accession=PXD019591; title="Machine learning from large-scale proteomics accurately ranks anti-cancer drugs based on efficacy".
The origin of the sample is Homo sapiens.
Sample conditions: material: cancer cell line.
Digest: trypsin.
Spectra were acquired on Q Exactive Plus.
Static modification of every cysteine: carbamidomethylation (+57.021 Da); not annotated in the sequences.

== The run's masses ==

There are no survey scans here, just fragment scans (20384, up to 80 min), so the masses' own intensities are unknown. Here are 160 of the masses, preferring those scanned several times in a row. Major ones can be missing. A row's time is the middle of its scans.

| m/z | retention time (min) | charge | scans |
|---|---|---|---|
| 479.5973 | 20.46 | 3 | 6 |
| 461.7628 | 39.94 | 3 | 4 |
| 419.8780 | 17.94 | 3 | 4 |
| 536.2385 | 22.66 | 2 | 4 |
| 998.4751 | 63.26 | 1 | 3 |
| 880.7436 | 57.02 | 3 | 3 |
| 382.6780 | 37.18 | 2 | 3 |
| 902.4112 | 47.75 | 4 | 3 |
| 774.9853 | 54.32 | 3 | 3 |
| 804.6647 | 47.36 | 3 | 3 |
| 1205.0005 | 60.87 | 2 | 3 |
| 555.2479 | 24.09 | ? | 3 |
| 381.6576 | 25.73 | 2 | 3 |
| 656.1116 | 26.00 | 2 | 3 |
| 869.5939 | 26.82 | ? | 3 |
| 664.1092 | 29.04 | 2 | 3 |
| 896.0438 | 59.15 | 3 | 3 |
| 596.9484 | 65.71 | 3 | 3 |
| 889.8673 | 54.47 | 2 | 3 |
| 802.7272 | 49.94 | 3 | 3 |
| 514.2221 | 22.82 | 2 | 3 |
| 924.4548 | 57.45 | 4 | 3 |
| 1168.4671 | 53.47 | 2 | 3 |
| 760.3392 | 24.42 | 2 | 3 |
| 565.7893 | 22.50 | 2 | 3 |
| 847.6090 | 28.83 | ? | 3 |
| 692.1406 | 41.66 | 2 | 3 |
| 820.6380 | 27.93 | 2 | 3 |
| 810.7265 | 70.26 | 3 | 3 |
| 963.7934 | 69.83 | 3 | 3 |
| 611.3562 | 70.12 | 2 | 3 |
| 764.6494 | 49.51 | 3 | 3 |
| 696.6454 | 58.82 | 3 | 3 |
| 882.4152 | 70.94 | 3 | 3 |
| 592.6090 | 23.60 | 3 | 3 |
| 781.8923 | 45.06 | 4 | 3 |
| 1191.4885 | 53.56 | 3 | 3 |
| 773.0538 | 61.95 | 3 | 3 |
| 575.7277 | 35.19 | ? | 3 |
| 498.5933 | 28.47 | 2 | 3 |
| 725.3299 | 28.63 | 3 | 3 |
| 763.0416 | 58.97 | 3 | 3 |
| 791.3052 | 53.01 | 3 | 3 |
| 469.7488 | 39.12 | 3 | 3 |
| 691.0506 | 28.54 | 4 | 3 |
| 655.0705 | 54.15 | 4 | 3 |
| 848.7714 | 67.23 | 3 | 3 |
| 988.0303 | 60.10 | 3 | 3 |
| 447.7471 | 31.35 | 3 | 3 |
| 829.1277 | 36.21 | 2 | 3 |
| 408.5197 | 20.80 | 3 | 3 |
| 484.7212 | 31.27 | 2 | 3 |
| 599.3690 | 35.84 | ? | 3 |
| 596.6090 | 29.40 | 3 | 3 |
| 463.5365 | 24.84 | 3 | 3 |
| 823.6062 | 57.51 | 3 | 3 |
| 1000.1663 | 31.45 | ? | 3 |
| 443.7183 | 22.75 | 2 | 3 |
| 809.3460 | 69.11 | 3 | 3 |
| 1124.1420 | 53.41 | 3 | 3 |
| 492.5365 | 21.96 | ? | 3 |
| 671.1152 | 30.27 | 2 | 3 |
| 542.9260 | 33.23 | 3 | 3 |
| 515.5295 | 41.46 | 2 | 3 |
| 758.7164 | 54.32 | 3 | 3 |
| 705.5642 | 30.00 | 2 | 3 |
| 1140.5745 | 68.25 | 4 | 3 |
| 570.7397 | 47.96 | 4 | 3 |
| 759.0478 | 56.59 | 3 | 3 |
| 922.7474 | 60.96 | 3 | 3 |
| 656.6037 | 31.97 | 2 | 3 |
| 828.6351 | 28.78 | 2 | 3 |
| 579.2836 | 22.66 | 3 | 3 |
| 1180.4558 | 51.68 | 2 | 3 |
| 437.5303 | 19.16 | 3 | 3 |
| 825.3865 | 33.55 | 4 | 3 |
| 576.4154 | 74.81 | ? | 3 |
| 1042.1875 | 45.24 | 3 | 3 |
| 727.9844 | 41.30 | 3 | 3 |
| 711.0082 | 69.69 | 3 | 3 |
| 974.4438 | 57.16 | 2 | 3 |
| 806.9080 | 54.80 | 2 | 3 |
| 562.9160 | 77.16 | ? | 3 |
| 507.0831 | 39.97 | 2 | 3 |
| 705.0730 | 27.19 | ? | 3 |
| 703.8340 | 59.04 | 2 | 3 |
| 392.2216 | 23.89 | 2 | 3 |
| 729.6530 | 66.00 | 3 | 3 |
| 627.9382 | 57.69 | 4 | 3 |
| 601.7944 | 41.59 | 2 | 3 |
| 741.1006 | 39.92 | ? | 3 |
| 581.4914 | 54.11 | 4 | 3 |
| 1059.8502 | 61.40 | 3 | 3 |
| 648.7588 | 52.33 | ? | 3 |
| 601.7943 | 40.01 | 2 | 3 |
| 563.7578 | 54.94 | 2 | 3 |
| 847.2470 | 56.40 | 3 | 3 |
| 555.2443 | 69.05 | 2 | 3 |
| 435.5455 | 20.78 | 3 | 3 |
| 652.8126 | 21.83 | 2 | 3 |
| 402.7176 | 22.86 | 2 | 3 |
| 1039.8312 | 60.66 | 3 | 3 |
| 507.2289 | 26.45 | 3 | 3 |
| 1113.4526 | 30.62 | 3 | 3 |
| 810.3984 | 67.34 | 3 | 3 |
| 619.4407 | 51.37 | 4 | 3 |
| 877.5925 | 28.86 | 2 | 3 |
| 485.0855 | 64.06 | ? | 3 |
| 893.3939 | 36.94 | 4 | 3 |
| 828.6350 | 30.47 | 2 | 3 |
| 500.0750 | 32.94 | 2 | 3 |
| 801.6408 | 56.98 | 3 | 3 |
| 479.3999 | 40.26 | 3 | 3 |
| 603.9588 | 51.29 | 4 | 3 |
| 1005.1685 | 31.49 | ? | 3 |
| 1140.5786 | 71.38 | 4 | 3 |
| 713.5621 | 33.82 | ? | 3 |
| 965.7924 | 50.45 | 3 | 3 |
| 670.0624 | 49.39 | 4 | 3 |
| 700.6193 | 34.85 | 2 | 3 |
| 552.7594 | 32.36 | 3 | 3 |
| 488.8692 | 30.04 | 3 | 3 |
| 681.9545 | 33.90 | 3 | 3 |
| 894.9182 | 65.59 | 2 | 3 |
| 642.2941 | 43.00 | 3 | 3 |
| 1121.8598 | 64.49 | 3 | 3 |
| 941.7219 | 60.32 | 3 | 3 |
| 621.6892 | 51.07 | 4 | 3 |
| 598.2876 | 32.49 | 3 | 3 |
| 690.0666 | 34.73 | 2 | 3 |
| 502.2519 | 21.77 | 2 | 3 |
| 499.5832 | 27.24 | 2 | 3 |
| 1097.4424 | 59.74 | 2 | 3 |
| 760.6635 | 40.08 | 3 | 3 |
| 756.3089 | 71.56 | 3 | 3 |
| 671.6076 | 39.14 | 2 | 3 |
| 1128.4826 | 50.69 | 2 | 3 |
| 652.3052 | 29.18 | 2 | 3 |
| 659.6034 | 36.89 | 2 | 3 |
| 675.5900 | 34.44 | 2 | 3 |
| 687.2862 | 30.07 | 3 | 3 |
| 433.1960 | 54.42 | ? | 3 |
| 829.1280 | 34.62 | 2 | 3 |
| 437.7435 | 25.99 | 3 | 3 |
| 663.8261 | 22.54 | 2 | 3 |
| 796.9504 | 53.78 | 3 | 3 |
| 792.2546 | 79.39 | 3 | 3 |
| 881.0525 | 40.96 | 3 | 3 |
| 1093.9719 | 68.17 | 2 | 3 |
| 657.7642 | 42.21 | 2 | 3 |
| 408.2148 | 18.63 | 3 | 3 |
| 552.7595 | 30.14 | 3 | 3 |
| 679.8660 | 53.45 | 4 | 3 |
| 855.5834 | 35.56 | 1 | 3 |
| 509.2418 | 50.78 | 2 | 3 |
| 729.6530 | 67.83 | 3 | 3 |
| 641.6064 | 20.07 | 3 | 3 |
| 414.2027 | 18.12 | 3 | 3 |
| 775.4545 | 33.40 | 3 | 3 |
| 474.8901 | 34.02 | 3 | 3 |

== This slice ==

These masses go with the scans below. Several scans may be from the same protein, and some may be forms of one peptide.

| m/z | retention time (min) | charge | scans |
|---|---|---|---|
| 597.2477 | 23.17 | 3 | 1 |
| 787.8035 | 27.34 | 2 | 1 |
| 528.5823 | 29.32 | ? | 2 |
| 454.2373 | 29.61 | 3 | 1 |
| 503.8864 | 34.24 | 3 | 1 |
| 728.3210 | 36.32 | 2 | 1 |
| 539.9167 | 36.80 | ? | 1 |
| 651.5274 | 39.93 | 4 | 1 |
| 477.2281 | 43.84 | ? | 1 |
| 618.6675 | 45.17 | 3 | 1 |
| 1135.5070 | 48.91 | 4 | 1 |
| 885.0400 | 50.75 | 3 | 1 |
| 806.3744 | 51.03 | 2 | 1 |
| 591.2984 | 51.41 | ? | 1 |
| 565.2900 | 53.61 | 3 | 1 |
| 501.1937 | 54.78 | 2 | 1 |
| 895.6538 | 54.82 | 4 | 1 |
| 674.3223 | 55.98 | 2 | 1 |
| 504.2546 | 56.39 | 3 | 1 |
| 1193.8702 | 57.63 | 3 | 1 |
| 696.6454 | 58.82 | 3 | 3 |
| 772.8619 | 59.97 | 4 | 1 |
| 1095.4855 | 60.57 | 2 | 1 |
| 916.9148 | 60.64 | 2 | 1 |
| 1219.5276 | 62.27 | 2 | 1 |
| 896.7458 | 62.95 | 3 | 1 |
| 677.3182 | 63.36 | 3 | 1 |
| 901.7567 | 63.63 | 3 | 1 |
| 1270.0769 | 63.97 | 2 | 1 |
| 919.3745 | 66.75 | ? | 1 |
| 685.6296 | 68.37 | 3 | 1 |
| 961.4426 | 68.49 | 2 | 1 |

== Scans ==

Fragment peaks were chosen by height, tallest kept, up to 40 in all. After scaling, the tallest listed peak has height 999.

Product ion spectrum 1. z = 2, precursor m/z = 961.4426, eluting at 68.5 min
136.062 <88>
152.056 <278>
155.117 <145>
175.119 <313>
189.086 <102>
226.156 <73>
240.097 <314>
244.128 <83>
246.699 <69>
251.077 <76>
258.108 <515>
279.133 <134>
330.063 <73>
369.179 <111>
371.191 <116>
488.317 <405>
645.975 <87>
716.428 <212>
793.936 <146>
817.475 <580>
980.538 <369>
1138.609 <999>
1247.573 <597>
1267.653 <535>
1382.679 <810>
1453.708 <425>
Peptide call: TSS(ph)IADEGTYTLDSILR
Confidence: 75%
Other candidates: TS(ph)SIADEGTYTLDSILR - 20%; T(ph)SSIADEGTYTLDSILR - 5%
Assigned peaks (top candidate): 175.119 [y1], 189.086 [b2], 258.108 [b3-H3PO4], 371.191 [b4-H3PO4], 488.317 [y4], 716.428 [y6], 817.475 [y7], 980.538 [y8], 1138.609 [y10], 1267.653 [y11], 1382.679 [y12], 1453.708 [y13]

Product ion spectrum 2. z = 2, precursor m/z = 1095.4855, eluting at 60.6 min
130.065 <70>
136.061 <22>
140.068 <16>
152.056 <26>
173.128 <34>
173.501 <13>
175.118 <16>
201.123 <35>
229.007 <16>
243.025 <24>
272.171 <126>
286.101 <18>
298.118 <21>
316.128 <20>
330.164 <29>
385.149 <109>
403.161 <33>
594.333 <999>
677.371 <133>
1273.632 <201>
Peptide call: EWSLESSPAQNWT(ph)PPQPR
Confidence: 90%
Assigned peaks: 173.128 [int(SL-CO)], 175.118 [y1], 201.123 [int(SL)], 272.171 [y2], 298.118 [b2-H2O], 316.128 [b2], 330.164 [int(SLE)], 385.149 [b3-H2O], 403.161 [b3], 594.333 [y5], 677.371 [y6-H3PO4], 1273.632 [y11-H3PO4]

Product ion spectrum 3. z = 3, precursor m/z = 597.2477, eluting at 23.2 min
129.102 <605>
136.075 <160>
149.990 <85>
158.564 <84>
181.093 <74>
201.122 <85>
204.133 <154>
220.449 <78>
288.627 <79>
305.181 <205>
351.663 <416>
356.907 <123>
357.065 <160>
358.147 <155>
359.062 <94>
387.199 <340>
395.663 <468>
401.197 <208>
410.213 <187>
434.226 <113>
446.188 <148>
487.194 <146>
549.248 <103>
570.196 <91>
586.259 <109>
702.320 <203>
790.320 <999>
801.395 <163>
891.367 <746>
Peptide call: SKGHYEVTGS(ph)DDETGK
Confidence: 98%
Assigned peaks: 129.102 [y1-H2O], 136.075 [Y immonium], 201.122 [int(VT)], 204.133 [y2], 305.181 [y3], 351.663 [b6²⁺], 358.147 [int(GHY)], 395.663 [y8-H3PO4²⁺], 401.197 [b7²⁺], 410.213 [b4], 434.226 [y4], 446.188 [y9-H3PO4²⁺], 487.194 [int(GHYE)], 549.248 [y5], 702.320 [b6], 790.320 [y8-H3PO4], 891.367 [y9-H3PO4]

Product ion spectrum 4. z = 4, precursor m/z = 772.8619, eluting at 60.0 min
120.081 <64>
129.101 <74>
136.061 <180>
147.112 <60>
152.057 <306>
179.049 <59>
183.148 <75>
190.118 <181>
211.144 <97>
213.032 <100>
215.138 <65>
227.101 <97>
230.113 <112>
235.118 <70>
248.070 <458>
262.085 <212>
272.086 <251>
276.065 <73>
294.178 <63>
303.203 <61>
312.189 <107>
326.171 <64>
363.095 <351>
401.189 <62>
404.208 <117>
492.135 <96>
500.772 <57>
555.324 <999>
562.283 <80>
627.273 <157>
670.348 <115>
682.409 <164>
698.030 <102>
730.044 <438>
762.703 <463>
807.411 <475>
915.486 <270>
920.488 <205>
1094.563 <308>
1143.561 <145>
Peptide call: SCDEPLTPPPHS(ph)PTSMLQLIHDPVSPR
Confidence: 65%
Other candidates: SCDEPLTPPPHSPTS(ph)MLQLIHDPVSPR - 15%; SCDEPLTPPPHSPT(ph)SMLQLIHDPVSPR - 10%
Assigned peaks (top candidate): 183.148 [int(PL-CO)], 211.144 [int(PL)], 215.138 [int(LT)], 227.101 [int(EP)], 235.118 [int(PH)], 248.070 [b2], 276.065 [int(CD)], 294.178 [int(PLT-H2O)], 312.189 [int(PLT)], 363.095 [b3], 404.208 [y7²⁺], 492.135 [b4], 555.324 [y5], 670.348 [y6], 762.703 [y20³⁺], 807.411 [y7], 920.488 [y8], 1094.563 [y20-H3PO4²⁺], 1143.561 [y20²⁺]

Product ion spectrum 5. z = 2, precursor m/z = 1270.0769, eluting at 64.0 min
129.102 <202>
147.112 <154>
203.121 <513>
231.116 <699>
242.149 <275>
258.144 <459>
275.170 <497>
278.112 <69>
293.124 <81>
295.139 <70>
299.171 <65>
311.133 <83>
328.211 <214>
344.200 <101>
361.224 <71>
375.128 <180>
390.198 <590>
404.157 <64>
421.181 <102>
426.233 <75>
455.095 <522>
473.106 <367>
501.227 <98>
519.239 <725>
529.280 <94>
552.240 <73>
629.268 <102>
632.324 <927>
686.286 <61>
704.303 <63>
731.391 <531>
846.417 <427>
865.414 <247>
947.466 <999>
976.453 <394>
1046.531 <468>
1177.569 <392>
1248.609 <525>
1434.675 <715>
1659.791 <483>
Peptide call: MVIQGPSS(ph)PQGEAMVTDVLEDQK
Confidence: 80%
Other candidates: MVIQGPS(ph)SPQGEAMVTDVLEDQK - 20%
Assigned peaks (top candidate): 129.102 [y1-H2O], 147.112 [y1], 203.121 [a2], 231.116 [b2], 242.149 [int(IQ)], 258.144 [y2-NH3], 275.170 [y2], 299.171 [int(IQG)], 344.200 [b3], 390.198 [y3], 501.227 [y4-H2O], 519.239 [y4], 529.280 [b5], 632.324 [y5], 731.391 [y6], 846.417 [y7], 947.466 [y8], 1046.531 [y9], 1177.569 [y10], 1248.609 [y11], 1434.675 [y13], 1659.791 [y15]

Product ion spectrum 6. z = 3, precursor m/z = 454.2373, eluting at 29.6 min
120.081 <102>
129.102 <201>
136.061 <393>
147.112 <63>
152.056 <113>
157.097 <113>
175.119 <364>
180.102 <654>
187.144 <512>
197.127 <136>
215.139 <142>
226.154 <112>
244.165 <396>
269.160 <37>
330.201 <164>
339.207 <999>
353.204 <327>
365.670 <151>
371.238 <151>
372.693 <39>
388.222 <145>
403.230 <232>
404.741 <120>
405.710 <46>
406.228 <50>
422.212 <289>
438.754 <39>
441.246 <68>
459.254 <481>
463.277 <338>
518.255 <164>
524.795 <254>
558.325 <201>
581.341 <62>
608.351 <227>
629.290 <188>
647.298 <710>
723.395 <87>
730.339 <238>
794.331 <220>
Peptide call: TIRPAS(ph)PVAGSPK
Confidence: 99%
Assigned peaks: 129.102 [y1-H2O], 147.112 [y1], 157.097 [y3-H2O²⁺], 187.144 [a2], 197.127 [b2-H2O], 215.139 [b2], 226.154 [y2-H2O], 244.165 [y2], 353.204 [b7-H3PO4²⁺], 371.238 [b3], 388.222 [y4], 441.246 [y5-H2O], 459.254 [y5], 524.795 [y11-H3PO4²⁺], 558.325 [y6], 581.341 [y12-H3PO4²⁺], 608.351 [b6-H3PO4]

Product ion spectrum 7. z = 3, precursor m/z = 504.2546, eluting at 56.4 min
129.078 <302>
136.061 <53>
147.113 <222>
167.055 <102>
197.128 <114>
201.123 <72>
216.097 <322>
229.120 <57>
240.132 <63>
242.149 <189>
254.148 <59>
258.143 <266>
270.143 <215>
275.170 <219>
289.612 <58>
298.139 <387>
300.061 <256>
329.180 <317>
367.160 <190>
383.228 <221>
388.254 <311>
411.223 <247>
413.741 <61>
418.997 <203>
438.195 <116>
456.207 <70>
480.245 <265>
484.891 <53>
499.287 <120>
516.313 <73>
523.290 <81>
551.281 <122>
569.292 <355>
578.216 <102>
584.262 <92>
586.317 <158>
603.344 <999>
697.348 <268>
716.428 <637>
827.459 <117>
Peptide call: IDS(ph)LSAQLSQLQK
Confidence: 95%
Other candidates: IDSLS(ph)AQLSQLQK - 5%
Assigned peaks (top candidate): 147.113 [y1], 201.123 [a2], 216.097 [int(SQ)], 229.120 [b2], 242.149 [int(QL)], 258.143 [y2-NH3], 275.170 [y2], 298.139 [b3-H3PO4], 329.180 [int(QLS)], 388.254 [y3], 411.223 [b4-H3PO4], 413.741 [y7-H2O²⁺], 499.287 [y4-NH3], 516.313 [y4], 569.292 [b6-H3PO4], 578.216 [b5-H2O], 586.317 [y5-NH3], 603.344 [y5], 697.348 [b7-H3PO4], 716.428 [y6], 827.459 [y7-NH3]

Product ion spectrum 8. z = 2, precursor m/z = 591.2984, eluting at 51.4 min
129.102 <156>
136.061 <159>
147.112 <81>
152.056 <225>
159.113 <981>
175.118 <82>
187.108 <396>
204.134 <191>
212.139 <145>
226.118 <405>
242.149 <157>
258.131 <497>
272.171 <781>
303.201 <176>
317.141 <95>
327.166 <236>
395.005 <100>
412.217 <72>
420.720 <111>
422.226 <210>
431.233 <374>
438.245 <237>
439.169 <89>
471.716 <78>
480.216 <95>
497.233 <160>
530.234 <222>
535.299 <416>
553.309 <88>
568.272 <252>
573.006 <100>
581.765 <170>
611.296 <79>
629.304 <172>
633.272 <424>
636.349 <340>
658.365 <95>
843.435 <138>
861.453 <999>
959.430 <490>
Peptide call: APGTFHMVHGK
Confidence: 90%
Assigned peaks: 129.102 [y1-H2O], 147.112 [y1], 187.108 [y2-NH3], 204.134 [y2], 226.118 [b3], 327.166 [b4], 611.296 [b6]

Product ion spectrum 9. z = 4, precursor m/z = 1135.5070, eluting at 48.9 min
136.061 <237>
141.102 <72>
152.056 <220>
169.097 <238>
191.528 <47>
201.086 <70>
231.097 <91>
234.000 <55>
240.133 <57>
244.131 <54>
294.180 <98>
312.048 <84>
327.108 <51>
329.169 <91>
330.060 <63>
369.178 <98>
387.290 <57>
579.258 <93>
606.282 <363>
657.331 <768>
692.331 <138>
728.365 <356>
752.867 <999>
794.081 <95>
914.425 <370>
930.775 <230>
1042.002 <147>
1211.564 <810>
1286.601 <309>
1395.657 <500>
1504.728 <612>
Peptide call: no peptide assigned

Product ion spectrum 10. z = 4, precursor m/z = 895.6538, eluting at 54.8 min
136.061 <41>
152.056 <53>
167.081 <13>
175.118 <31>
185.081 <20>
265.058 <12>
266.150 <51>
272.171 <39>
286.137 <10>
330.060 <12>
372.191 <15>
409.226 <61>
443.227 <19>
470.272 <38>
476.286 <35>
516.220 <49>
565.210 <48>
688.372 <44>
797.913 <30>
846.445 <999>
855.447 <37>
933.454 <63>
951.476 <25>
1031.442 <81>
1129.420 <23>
Peptide call: QFIAAQNLGPASGHGTPASSPSSSSLPS(ph)PMS(ph)PTPR
Confidence: 55%
Assigned peaks: 175.118 [y1], 272.171 [y2], 372.191 [b3-NH3], 443.227 [b4-NH3], 470.272 [y4], 516.220 [y9-H3PO4²⁺], 565.210 [y9²⁺], 1031.442 [y9-H3PO4], 1129.420 [y9]

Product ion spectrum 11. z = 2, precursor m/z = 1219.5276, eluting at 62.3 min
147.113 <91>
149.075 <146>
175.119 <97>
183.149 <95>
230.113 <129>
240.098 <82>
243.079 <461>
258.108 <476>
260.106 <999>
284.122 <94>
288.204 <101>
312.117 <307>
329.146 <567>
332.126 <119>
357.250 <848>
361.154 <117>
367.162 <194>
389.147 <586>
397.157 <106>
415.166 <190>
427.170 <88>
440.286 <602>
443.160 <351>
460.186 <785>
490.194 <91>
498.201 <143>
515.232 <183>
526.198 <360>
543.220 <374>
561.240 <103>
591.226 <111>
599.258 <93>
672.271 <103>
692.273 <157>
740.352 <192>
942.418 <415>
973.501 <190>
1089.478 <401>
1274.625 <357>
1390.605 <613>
Peptide call: MQEAMTQEVSDVFSDTTT(ph)PIK
Confidence: 95%
Assigned peaks: 147.113 [y1], 230.113 [int(TQ)], 240.098 [int(QE-H2O)], 243.079 [b2-NH3], 258.108 [int(QE)], 260.106 [b2], 329.146 [int(QEA)], 332.126 [int(EAM)], 357.250 [y3], 361.154 [a3], 389.147 [b3], 440.286 [y4-H3PO4], 443.160 [b4-NH3], 460.186 [b4], 490.194 [int(MTQE)], 591.226 [b5], 692.273 [b6], 740.352 [y6], 942.418 [y8], 1089.478 [y9], 1390.605 [y12]

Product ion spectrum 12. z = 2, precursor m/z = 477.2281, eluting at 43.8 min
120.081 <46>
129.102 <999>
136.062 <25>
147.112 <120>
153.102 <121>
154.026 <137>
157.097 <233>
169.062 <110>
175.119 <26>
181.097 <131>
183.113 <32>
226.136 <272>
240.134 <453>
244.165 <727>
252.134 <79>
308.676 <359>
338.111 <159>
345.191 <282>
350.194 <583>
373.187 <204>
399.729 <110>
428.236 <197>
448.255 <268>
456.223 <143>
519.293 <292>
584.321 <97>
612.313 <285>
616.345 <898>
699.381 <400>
Peptide call: GVT(ph)PAGFPK
Confidence: 99%
Assigned peaks: 120.081 [F immonium], 129.102 [a2], 147.112 [y1], 157.097 [b2], 240.134 [b3-H3PO4], 244.165 [y2], 308.676 [y6²⁺], 338.111 [b3], 350.194 [y7-H3PO4²⁺], 373.187 [int(PAGF)], 399.729 [y8-H3PO4²⁺], 428.236 [p-H3PO4²⁺], 448.255 [y4], 519.293 [y5], 612.313 [b7-H3PO4], 616.345 [y6], 699.381 [y7-H3PO4]

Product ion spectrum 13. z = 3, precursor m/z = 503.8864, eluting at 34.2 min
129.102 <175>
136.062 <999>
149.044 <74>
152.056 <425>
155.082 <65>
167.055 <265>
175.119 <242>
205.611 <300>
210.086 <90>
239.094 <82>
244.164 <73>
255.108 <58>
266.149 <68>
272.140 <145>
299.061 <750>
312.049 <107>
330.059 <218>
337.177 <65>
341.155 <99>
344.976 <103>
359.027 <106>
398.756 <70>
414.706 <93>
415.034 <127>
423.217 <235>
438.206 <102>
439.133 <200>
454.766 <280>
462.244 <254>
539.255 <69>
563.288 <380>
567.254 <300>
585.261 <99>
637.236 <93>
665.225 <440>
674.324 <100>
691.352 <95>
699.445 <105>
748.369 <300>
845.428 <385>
Peptide call: DRS(ph)PEPGQTWTR
Confidence: 99%
Assigned peaks: 155.082 [int(PG)], 175.119 [y1], 255.108 [b2-NH3], 272.140 [b2], 337.177 [y5-H2O²⁺], 341.155 [b3-H3PO4], 414.706 [y7-NH3²⁺], 423.217 [y7²⁺], 438.206 [b4-H3PO4], 439.133 [b3], 462.244 [y3], 563.288 [y4], 567.254 [b5-H3PO4], 637.236 [a5], 665.225 [b5], 674.324 [y5-NH3], 691.352 [y5], 748.369 [y6], 845.428 [y7]

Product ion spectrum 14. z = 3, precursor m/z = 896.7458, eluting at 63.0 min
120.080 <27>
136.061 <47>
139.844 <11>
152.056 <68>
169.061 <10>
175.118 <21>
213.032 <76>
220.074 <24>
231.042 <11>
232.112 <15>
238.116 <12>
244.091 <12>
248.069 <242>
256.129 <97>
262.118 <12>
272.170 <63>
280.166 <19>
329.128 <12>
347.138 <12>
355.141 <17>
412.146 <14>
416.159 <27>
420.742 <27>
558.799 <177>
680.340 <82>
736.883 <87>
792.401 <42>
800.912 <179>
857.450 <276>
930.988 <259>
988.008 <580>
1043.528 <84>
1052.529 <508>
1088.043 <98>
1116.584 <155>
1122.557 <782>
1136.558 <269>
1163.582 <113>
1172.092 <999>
Peptide call: SCVS(ph)AENFLQIQDFEGLQNRPR
Confidence: 99%
Assigned peaks: 120.080 [F immonium], 175.118 [y1], 220.074 [a2], 244.091 [int(EN)], 248.069 [b2], 262.118 [int(NF)], 272.170 [y2], 329.128 [b3-H2O], 347.138 [b3], 416.159 [b4-H3PO4], 420.742 [y7²⁺], 558.799 [y9²⁺], 680.340 [y11²⁺], 736.883 [y12²⁺], 792.401 [y13-NH3²⁺], 800.912 [y13²⁺], 857.450 [y14²⁺], 930.988 [y15²⁺], 988.008 [y16²⁺], 1043.528 [y17-H2O²⁺], 1052.529 [y17²⁺], 1088.043 [y18²⁺], 1116.584 [y9], 1122.557 [y19-H3PO4²⁺], 1172.092 [y20-H3PO4²⁺]

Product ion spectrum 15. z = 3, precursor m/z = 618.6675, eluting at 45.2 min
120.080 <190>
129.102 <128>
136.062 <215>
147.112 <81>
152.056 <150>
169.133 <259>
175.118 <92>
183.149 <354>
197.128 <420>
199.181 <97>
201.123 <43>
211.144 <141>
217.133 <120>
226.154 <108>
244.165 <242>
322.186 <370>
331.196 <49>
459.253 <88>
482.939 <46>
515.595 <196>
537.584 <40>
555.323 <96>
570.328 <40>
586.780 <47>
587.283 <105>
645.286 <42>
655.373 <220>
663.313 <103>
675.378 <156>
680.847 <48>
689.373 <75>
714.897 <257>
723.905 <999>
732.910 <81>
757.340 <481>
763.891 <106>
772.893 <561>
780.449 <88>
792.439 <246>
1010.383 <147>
Against scan 6, this peptide measures about 493.29 Da heavier. The peaks in common include that scan's y1, y2 and y5.
Peptide call: VPLPSTIRPAS(ph)PVAGSPK
Confidence: 95%
Assigned peaks: 129.102 [y1-H2O], 147.112 [y1], 169.133 [a2], 183.149 [int(PL-CO)], 197.128 [b2], 211.144 [int(PL)], 226.154 [y2-H2O], 244.165 [y2], 331.196 [y3], 459.253 [y5], 515.595 [y15³⁺], 555.323 [int(PSTIR)], 655.373 [y7], 675.378 [y14-H3PO4²⁺], 680.847 [y13²⁺], 689.373 [b13-H2O²⁺], 723.905 [y15-H3PO4²⁺], 763.891 [y15-H2O²⁺], 772.893 [y15²⁺], 780.449 [y16-H3PO4²⁺]

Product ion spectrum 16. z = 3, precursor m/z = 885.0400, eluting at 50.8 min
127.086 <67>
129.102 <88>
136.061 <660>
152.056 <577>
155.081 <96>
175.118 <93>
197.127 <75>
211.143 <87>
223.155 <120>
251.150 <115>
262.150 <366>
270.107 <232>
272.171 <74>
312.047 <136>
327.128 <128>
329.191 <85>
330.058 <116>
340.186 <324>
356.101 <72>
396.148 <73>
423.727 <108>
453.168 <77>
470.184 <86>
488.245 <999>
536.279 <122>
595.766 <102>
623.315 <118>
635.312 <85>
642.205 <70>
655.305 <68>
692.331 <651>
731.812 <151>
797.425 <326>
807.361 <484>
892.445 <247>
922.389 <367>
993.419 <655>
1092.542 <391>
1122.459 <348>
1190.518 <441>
Peptide call: HIGLDSS(ph)SIGSGPGDAEADDGFPESR
Confidence: 45%
Other candidates: HIGLDSSS(ph)IGSGPGDAEADDGFPESR - 30%; HIGLDSSSIGS(ph)GPGDAEADDGFPESR - 15%; HIGLDS(ph)SSIGSGPGDAEADDGFPESR - 5%
Assigned peaks (top candidate): 127.086 [int(GP-CO)], 155.081 [int(GP)], 175.118 [y1], 223.155 [a2], 251.150 [b2], 262.150 [y2], 270.107 [int(PGD)], 327.128 [int(GPGD)], 470.184 [int(PGDAE)], 488.245 [y4], 536.279 [b5], 623.315 [b6], 635.312 [y5], 692.331 [y6], 731.812 [y14²⁺], 807.361 [y7], 892.445 [b9-H3PO4], 922.389 [y8], 993.419 [y9], 1122.459 [y10]

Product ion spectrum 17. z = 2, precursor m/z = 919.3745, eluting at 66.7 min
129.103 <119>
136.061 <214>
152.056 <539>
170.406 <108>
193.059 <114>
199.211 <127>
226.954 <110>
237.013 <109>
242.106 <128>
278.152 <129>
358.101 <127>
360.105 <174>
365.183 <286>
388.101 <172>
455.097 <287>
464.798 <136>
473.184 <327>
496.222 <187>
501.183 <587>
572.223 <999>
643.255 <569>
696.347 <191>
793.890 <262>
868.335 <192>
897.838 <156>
Peptide call: ATDEDMQS(ph)LASLMSMK
Confidence: 80%
Other candidates: ATDEDMQSLAS(ph)LMSMK - 5%; AT(ph)DEDMQSLASLMSMK - 5%
Assigned peaks (top candidate): 129.103 [y1-H2O], 278.152 [y2], 365.183 [y3], 496.222 [y4], 696.347 [y6]

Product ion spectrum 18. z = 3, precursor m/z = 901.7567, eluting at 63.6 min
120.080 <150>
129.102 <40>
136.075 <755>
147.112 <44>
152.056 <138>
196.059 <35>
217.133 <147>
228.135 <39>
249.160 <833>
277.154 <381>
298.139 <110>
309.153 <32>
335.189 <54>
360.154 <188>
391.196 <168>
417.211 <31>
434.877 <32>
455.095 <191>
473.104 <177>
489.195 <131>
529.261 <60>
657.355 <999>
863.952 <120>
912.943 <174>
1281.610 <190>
Peptide call: YLNPFDEPEAFVTIKDS(ph)PPQSTK
Confidence: 85%
Assigned peaks: 120.080 [F immonium], 129.102 [y1-H2O], 136.075 [Y immonium], 147.112 [y1], 228.135 [int(LN)], 249.160 [a2], 277.154 [b2], 298.139 [int(PEA)], 335.189 [y3], 360.154 [int(PFD)], 391.196 [b3], 489.195 [int(PFDE)], 657.355 [y6], 863.952 [y16-H3PO4²⁺], 912.943 [y16²⁺], 1281.610 [y11]

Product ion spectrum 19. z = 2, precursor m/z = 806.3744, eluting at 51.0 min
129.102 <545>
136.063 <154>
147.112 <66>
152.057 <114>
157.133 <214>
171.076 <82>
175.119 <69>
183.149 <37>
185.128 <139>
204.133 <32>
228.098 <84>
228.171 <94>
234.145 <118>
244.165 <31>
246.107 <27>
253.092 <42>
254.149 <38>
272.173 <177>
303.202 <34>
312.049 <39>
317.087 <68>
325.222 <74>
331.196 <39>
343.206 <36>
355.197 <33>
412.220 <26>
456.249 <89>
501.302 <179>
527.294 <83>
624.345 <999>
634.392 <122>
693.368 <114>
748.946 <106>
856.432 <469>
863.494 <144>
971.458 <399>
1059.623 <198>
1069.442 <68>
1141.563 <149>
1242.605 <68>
Peptide call: ALSTGLDYS(ph)PPSAPR
Confidence: 99%
Assigned peaks: 157.133 [a2], 175.119 [y1], 185.128 [b2], 228.098 [int(STG-H2O)], 244.165 [a3], 246.107 [int(STG)], 254.149 [b3-H2O], 272.173 [y2], 343.206 [y3], 355.197 [b4-H2O], 412.220 [b5-H2O], 527.294 [y5], 624.345 [y6], 693.368 [y7-H3PO4], 856.432 [y8-H3PO4], 971.458 [y9-H3PO4], 1069.442 [y9], 1141.563 [y11-H3PO4], 1242.605 [b13-H3PO4]

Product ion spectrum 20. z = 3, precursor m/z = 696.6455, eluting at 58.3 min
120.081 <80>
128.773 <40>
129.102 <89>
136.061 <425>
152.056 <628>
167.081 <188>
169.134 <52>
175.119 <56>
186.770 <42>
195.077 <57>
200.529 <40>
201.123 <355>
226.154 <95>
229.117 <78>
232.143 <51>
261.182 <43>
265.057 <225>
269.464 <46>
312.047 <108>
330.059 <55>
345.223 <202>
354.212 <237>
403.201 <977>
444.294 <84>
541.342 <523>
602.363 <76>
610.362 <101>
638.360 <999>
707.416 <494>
Peptide call: DLSTS(ph)PKPS(ph)PIPS(ph)PVLGR
Confidence: 40%
Other candidates: DLS(ph)TSPKPS(ph)PIPS(ph)PVLGR - 15%; DLS(ph)TS(ph)PKPSPIPS(ph)PVLGR - 15%; DLST(ph)SPKPS(ph)PIPS(ph)PVLGR - 10%
Assigned peaks (top candidate): 175.119 [y1], 201.123 [a2], 226.154 [int(PK)], 229.117 [b2], 232.143 [y2], 265.057 [int(S(ph)P)], 345.223 [y3], 354.212 [y7-H3PO4²⁺], 403.201 [y7²⁺], 444.294 [y4], 541.342 [y5], 610.362 [y6-H3PO4], 707.416 [y7-H3PO4]

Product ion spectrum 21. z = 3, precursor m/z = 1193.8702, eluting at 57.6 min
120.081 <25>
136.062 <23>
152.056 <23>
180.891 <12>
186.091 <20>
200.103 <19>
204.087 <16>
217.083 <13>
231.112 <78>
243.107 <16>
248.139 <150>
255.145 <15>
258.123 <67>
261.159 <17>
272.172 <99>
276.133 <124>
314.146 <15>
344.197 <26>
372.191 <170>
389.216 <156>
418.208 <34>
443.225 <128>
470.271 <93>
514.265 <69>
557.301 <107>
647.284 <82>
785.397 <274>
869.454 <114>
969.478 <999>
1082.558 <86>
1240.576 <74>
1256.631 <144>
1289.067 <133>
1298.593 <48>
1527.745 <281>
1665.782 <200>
Peptide call: QFIAAQNLGPASGHGT(ph)PASS(ph)PSSSSLPSPMSPTPR
Confidence: 35%
Other candidates: QFIAAQNLGPAS(ph)GHGTPASS(ph)PSSSSLPSPMSPTPR - 15%; QFIAAQNLGPASGHGTPAS(ph)S(ph)PSSSSLPSPMSPTPR - 10%; QFIAAQNLGPAS(ph)GHGT(ph)PASSPSSSSLPSPMSPTPR - 10%
Assigned peaks (top candidate): 120.081 [F immonium], 200.103 [int(AQ)], 243.107 [int(QN)], 248.139 [a2], 255.145 [y2-NH3], 258.123 [b2-H2O], 261.159 [int(FI)], 272.172 [y2], 276.133 [b2], 314.146 [int(AQN)], 372.191 [b3-NH3], 389.216 [b3], 443.225 [b4-NH3], 470.271 [y4], 514.265 [b5-NH3], 557.301 [y5], 785.397 [y7], 869.454 [b8-NH3], 969.478 [y9], 1082.558 [y10], 1256.631 [y12], 1298.593 [y27-H3PO4²⁺], 1527.745 [y15]

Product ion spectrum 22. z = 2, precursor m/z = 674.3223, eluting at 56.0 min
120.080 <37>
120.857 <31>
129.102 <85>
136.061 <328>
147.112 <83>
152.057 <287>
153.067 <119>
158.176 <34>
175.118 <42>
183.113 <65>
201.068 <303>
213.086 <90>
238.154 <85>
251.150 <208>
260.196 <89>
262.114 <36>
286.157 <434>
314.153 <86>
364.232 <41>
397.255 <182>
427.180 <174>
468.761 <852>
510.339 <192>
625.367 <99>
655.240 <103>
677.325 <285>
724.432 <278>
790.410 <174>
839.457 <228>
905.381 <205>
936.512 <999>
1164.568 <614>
Peptide call: IS(ph)MPDVDLHLK
Confidence: 99%
Assigned peaks: 129.102 [y1-H2O], 147.112 [y1], 183.113 [b2-H3PO4], 213.086 [int(PD)], 251.150 [int(LH)], 260.196 [y2], 314.153 [b3-H3PO4], 364.232 [int(LHL)], 397.255 [y3], 427.180 [int(PDVD)], 468.761 [y8²⁺], 510.339 [y4], 625.367 [y5], 677.325 [int(PDVDLH)], 724.432 [y6], 839.457 [y7], 936.512 [y8]

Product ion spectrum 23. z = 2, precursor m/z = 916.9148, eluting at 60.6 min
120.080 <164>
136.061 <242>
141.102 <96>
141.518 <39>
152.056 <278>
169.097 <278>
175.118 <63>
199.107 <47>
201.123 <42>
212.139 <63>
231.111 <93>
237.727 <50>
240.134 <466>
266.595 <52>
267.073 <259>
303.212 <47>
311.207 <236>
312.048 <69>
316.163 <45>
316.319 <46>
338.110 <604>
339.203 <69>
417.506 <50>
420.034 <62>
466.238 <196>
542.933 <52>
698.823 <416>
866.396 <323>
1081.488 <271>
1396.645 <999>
Peptide call: S(ph)VAVPAFSQGLDDYGAR
Confidence: 90%
Assigned peaks: 120.080 [F immonium], 169.097 [b2-H3PO4], 175.118 [y1], 240.134 [b3-H3PO4], 267.073 [b2], 316.163 [int(PAF)], 338.110 [b3], 339.203 [b4-H3PO4], 466.238 [y4], 698.823 [y13²⁺], 866.396 [y8], 1081.488 [y10], 1396.645 [y13]

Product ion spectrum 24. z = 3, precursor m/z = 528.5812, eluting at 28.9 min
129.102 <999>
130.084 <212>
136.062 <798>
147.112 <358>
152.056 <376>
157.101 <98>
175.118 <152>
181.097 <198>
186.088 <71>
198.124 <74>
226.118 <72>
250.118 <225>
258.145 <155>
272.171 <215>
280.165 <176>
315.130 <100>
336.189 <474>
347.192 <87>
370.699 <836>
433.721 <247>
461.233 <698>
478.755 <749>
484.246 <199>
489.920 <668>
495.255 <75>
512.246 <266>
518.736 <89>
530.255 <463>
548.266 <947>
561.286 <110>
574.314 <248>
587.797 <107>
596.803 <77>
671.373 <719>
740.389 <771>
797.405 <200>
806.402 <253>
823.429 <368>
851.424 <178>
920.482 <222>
Peptide call: KSSTGSPTS(ph)PLNAEK
Confidence: 95%
Assigned peaks: 129.102 [y1-H2O], 130.084 [y1-NH3], 147.112 [y1], 186.088 [int(NA)], 198.124 [b2-H2O], 258.145 [y2-H2O], 315.130 [int(NAE)], 336.189 [y6²⁺], 347.192 [y3], 370.699 [y7-H3PO4²⁺], 461.233 [b5], 518.736 [y9²⁺], 530.255 [b6-H2O], 548.266 [b6], 574.314 [y5], 671.373 [y6], 740.389 [y7-H3PO4]

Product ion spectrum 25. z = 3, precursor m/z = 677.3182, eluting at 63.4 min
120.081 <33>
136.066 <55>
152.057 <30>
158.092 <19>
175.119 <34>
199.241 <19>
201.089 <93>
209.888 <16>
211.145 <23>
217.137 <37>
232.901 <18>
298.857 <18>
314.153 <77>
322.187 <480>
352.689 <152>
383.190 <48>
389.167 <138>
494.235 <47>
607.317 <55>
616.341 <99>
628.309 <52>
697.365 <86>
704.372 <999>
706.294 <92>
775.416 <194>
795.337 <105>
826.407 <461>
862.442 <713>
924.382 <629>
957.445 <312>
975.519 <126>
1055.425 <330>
Peptide call: S(ph)RADLTAEMISAPLGDFR
Confidence: 90%
Other candidates: SRADLT(ph)AEMISAPLGDFR - 10%
Assigned peaks (top candidate): 120.081 [F immonium], 158.092 [y1-NH3], 175.119 [y1], 211.145 [int(PL)], 322.187 [y2], 352.689 [y6²⁺], 383.190 [int(PLGD)], 389.167 [b7-H2O²⁺], 494.235 [y4], 607.317 [y5], 697.365 [b7-H3PO4], 704.372 [y6], 706.294 [b6-H2O], 775.416 [y7], 795.337 [b7], 826.407 [b8-H3PO4], 862.442 [y8], 924.382 [b8], 957.445 [b9-H3PO4], 975.519 [y9], 1055.425 [b9]

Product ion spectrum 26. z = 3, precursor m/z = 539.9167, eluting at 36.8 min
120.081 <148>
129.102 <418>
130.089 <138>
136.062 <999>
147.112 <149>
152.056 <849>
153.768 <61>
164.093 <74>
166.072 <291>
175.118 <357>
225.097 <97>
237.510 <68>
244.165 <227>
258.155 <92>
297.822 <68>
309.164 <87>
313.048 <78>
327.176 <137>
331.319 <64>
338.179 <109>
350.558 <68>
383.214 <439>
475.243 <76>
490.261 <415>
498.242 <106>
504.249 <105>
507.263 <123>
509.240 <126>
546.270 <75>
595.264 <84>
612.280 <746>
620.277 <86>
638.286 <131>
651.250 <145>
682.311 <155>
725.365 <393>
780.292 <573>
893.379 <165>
Peptide call: RTS(ph)PEELLNDHAR
Confidence: 95%
Assigned peaks: 164.093 [b3-H3PO4²⁺], 175.118 [y1], 258.155 [b2], 327.176 [b3-H3PO4], 383.214 [y3], 475.243 [y8-H2O²⁺], 498.242 [y4], 507.263 [p-H3PO4³⁺], 595.264 [y5-NH3], 612.280 [y5], 651.250 [b5], 682.311 [b6-H3PO4], 725.365 [y6], 780.292 [b6], 893.379 [b7]

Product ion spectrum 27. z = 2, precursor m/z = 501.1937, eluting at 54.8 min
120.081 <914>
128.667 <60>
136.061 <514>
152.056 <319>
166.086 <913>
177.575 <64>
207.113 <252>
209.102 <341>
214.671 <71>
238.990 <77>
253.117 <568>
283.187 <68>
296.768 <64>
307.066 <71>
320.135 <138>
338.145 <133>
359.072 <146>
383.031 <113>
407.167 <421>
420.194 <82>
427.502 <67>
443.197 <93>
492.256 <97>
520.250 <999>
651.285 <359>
Peptide call: HAES(ph)IMSF
Confidence: 99%
Assigned peaks: 120.081 [F immonium], 166.086 [y1], 209.102 [b2], 253.117 [y2], 320.135 [b3-H2O], 338.145 [b3], 407.167 [b4-H3PO4], 520.250 [b5-H3PO4], 651.285 [b6-H3PO4]

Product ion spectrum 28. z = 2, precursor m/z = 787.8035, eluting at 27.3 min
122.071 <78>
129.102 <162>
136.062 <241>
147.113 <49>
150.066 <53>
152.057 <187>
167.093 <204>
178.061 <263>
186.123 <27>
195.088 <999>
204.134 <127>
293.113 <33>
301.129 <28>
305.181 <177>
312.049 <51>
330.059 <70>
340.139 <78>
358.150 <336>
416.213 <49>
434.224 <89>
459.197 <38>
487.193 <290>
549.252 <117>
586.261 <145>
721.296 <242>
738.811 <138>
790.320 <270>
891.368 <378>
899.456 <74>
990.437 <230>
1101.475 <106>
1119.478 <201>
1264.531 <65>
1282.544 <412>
Against scan 3, this peptide measures about 215.13 Da lighter. Shared peaks include scan 3's y2, y3, y4 and y5. Shifted by that mass: scan 3's b4 to 195.088 (b2 here), b6 to 487.193 (b4 here).
Peptide call: GHYEVTGS(ph)DDETGK
Confidence: 95%
Other candidates: GHYEVT(ph)GSDDETGK - 5%
Assigned peaks (top candidate): 129.102 [y1-H2O], 147.113 [y1], 167.093 [a2], 186.123 [y2-H2O], 195.088 [b2], 204.134 [y2], 293.113 [int(YE)], 301.129 [int(HY)], 305.181 [y3], 340.139 [b3-H2O], 358.150 [b3], 416.213 [y4-H2O], 434.224 [y4], 459.197 [a4], 487.193 [b4], 549.252 [y5], 586.261 [b5], 738.811 [p-H3PO4²⁺], 790.320 [y8-H3PO4], 891.368 [y9-H3PO4], 990.437 [y10-H3PO4], 1119.478 [y11-H3PO4], 1282.544 [y12-H3PO4]

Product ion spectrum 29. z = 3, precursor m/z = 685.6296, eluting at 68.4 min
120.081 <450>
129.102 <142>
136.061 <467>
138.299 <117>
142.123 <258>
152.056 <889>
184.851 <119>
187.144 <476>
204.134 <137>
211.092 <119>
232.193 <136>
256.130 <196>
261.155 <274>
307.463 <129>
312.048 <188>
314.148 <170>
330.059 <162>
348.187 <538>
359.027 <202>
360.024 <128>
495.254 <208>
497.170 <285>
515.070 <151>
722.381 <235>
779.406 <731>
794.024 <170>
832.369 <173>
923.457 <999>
Peptide call: LTDEDFS(ph)PFGSGGGLFSGGK
Confidence: 80%
Other candidates: LT(ph)DEDFSPFGSGGGLFSGGK - 10%
Assigned peaks (top candidate): 120.081 [F immonium], 129.102 [y1-H2O], 187.144 [a2], 204.134 [y2], 261.155 [y3], 348.187 [y4], 495.254 [y5], 722.381 [y8], 779.406 [y9], 923.457 [y11]

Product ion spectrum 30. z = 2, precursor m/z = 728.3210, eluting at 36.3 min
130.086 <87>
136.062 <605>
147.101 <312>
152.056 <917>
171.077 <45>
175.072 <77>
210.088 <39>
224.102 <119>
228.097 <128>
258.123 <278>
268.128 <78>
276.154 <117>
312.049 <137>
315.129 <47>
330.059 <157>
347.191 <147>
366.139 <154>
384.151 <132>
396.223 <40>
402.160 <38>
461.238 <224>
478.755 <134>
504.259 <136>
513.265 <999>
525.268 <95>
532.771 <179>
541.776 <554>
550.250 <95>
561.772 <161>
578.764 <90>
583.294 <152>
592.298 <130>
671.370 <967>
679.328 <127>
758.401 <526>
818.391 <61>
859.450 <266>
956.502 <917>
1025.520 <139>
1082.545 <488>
Peptide call: SSTGS(ph)PTSPLNAEK
Confidence: 99%
Assigned peaks: 130.086 [y1-NH3], 175.072 [b2], 276.154 [y2], 315.129 [b4-H2O], 347.191 [y3], 396.223 [int(PLNA)], 402.160 [b5-H3PO4], 461.238 [y4], 478.755 [y9²⁺], 513.265 [y10-H3PO4²⁺], 525.268 [int(PLNAE)], 541.776 [y11-H3PO4²⁺], 592.298 [y12-H3PO4²⁺], 671.370 [y6], 679.328 [p-H3PO4²⁺], 758.401 [y7], 859.450 [y8], 956.502 [y9], 1025.520 [y10-H3PO4], 1082.545 [y11-H3PO4]

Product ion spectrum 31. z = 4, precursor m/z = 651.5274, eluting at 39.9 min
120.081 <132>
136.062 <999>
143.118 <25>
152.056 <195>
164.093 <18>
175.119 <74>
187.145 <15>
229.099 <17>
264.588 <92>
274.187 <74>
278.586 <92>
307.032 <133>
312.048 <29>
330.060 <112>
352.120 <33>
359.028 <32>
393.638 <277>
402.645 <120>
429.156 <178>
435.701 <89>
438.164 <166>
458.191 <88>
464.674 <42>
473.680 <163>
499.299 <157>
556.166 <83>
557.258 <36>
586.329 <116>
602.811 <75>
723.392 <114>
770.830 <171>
Peptide call: HS(ph)GGHFTAAVQAMDCETHSPQVR
Confidence: 99%
Assigned peaks: 120.081 [F immonium], 175.119 [y1], 274.187 [y2], 278.586 [b5²⁺], 352.120 [b6²⁺], 393.638 [b7-H2O²⁺], 402.645 [b7²⁺], 429.156 [b8-H2O²⁺], 438.164 [b8²⁺], 458.191 [b5-H3PO4], 464.674 [b9-H2O²⁺], 473.680 [b9²⁺], 499.299 [y4], 556.166 [b5], 557.258 [y9²⁺], 586.329 [y5], 723.392 [y6], 770.830 [y13-H2O²⁺]

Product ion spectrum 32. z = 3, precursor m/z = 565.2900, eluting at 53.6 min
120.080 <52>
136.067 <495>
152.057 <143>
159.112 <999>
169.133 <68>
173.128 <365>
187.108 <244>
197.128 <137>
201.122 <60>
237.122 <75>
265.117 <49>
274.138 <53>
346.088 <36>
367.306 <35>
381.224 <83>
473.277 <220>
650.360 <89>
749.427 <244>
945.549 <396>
Peptide call: SVSIYTPVVSLS(ph)PHK
Confidence: 70%
Other candidates: SVSIYTPVVS(ph)LSPHK - 20%
Assigned peaks (top candidate): 159.112 [a2], 169.133 [int(PV-CO)], 173.128 [int(SI-CO)], 187.108 [b2], 197.128 [int(PV)], 201.122 [int(SI)], 237.122 [int(YT-CO)], 265.117 [int(YT)], 274.138 [b3], 381.224 [y3], 473.277 [y9-H3PO4²⁺], 650.360 [y6-H3PO4], 749.427 [y7-H3PO4], 945.549 [y9-H3PO4]

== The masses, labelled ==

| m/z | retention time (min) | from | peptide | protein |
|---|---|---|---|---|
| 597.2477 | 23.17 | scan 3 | SKGHYEVTGS(ph)DDETGK | AHNAK |
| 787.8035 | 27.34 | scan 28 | GHYEVTGS(ph)DDETGK (site uncertain) | AHNAK |
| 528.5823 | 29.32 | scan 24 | KSSTGSPTS(ph)PLNAEK | MYLK |
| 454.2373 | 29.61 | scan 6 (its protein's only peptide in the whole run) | TIRPAS(ph)PVAGSPK | COASY (rests on one peptide) |
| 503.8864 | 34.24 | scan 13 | DRS(ph)PEPGQTWTR | AHNAK |
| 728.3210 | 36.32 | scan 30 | SSTGS(ph)PTSPLNAEK | MYLK |
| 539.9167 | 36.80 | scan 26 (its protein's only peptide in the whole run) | RTS(ph)PEELLNDHAR | SPANXA1 (or a close relative) (rests on one peptide) |
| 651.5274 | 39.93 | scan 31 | HS(ph)GGHFTAAVQAMDCETHSPQVR | DYRK1A |
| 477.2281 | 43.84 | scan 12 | GVT(ph)PAGFPK | PALLD |
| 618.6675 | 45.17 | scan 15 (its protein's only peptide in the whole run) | VPLPSTIRPAS(ph)PVAGSPK | COASY (rests on one peptide) |
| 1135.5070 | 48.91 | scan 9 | unknown | - |
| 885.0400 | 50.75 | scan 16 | HIGLDSS(ph)SIGSGPGDAEADDGFPESR (site uncertain) | ROCK2 |
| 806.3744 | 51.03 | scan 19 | ALSTGLDYS(ph)PPSAPR | ATXN1 |
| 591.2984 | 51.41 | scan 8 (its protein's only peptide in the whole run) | APGTFHMVHGK | NTN4 (rests on one peptide) |
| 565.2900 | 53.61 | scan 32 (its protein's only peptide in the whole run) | SVSIYTPVVSLS(ph)PHK (site uncertain) | SPDL1 (rests on one peptide) |
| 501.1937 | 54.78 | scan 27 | HAES(ph)IMSF | CDC42EP4 |
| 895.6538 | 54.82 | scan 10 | QFIAAQNLGPASGHGTPASSPSSSSLPS(ph)PMS(ph)PTPR (uncertain) | PALLD, if the peptide is right |
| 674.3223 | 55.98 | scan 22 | IS(ph)MPDVDLHLK | AHNAK |
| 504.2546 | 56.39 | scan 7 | IDS(ph)LSAQLSQLQK (site uncertain) | LMNA |
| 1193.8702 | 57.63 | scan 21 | QFIAAQNLGPASGHGT(ph)PASS(ph)PSSSSLPSPMSPTPR (only a guess) | PALLD, if the peptide is right |
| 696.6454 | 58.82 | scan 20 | DLSTS(ph)PKPS(ph)PIPS(ph)PVLGR (only a guess) | EHBP1, if the peptide is right |
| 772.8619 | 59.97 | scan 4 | SCDEPLTPPPHS(ph)PTSMLQLIHDPVSPR (site uncertain) | KDM2A |
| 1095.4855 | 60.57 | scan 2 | EWSLESSPAQNWT(ph)PPQPR | ARFGAP1 |
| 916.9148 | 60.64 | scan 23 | S(ph)VAVPAFSQGLDDYGAR | BAIAP2 |
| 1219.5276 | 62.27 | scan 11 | MQEAMTQEVSDVFSDTTT(ph)PIK | VCL |
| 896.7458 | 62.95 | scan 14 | SCVS(ph)AENFLQIQDFEGLQNRPR | NUAK1 |
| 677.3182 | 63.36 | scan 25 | S(ph)RADLTAEMISAPLGDFR (site uncertain) | CDC42EP4 |
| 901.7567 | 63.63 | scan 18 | YLNPFDEPEAFVTIKDS(ph)PPQSTK | EHBP1 |
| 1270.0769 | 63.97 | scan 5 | MVIQGPSS(ph)PQGEAMVTDVLEDQK (site uncertain) | TP53BP1 |
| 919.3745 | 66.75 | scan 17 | ATDEDMQS(ph)LASLMSMK (site uncertain) | EHBP1 |
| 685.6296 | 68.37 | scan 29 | LTDEDFS(ph)PFGSGGGLFSGGK (site uncertain) | WASHC2A (or a close relative) |
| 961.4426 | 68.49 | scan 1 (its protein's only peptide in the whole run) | TSS(ph)IADEGTYTLDSILR (site uncertain) | MYO5A (rests on one peptide) |

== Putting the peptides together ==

- Scans 3, 13, 22 and 28: 4 peptides of Neuroblast differentiation-associated protein AHNAK (AHNAK, Q09666). These scans cover residues 91-102, 818-828 and 5832-5847 of its 5890 residues.
- Scans 6 and 15: 2 peptides of Bifunctional coenzyme A synthase (COASY, Q13057). These scans cover residues 168-185 of its 564 residues.
- Scans 17 and 18: 2 peptides of EH domain-binding protein 1 (EHBP1, Q8NDI1). These scans cover residues 164-179 and 319-341 of its 1231 residues. Scan 20 may belong here too.
- Scans 24 and 30: 2 peptides of Myosin light chain kinase, smooth muscle (MYLK, Q15746). These scans cover residues 1771-1785 of its 1914 residues.
- Scans 25 and 27: 2 peptides of Cdc42 effector protein 4 (CDC42EP4, Q9H3Q1). These scans cover residues 18-35 and 202-209 of its 356 residues.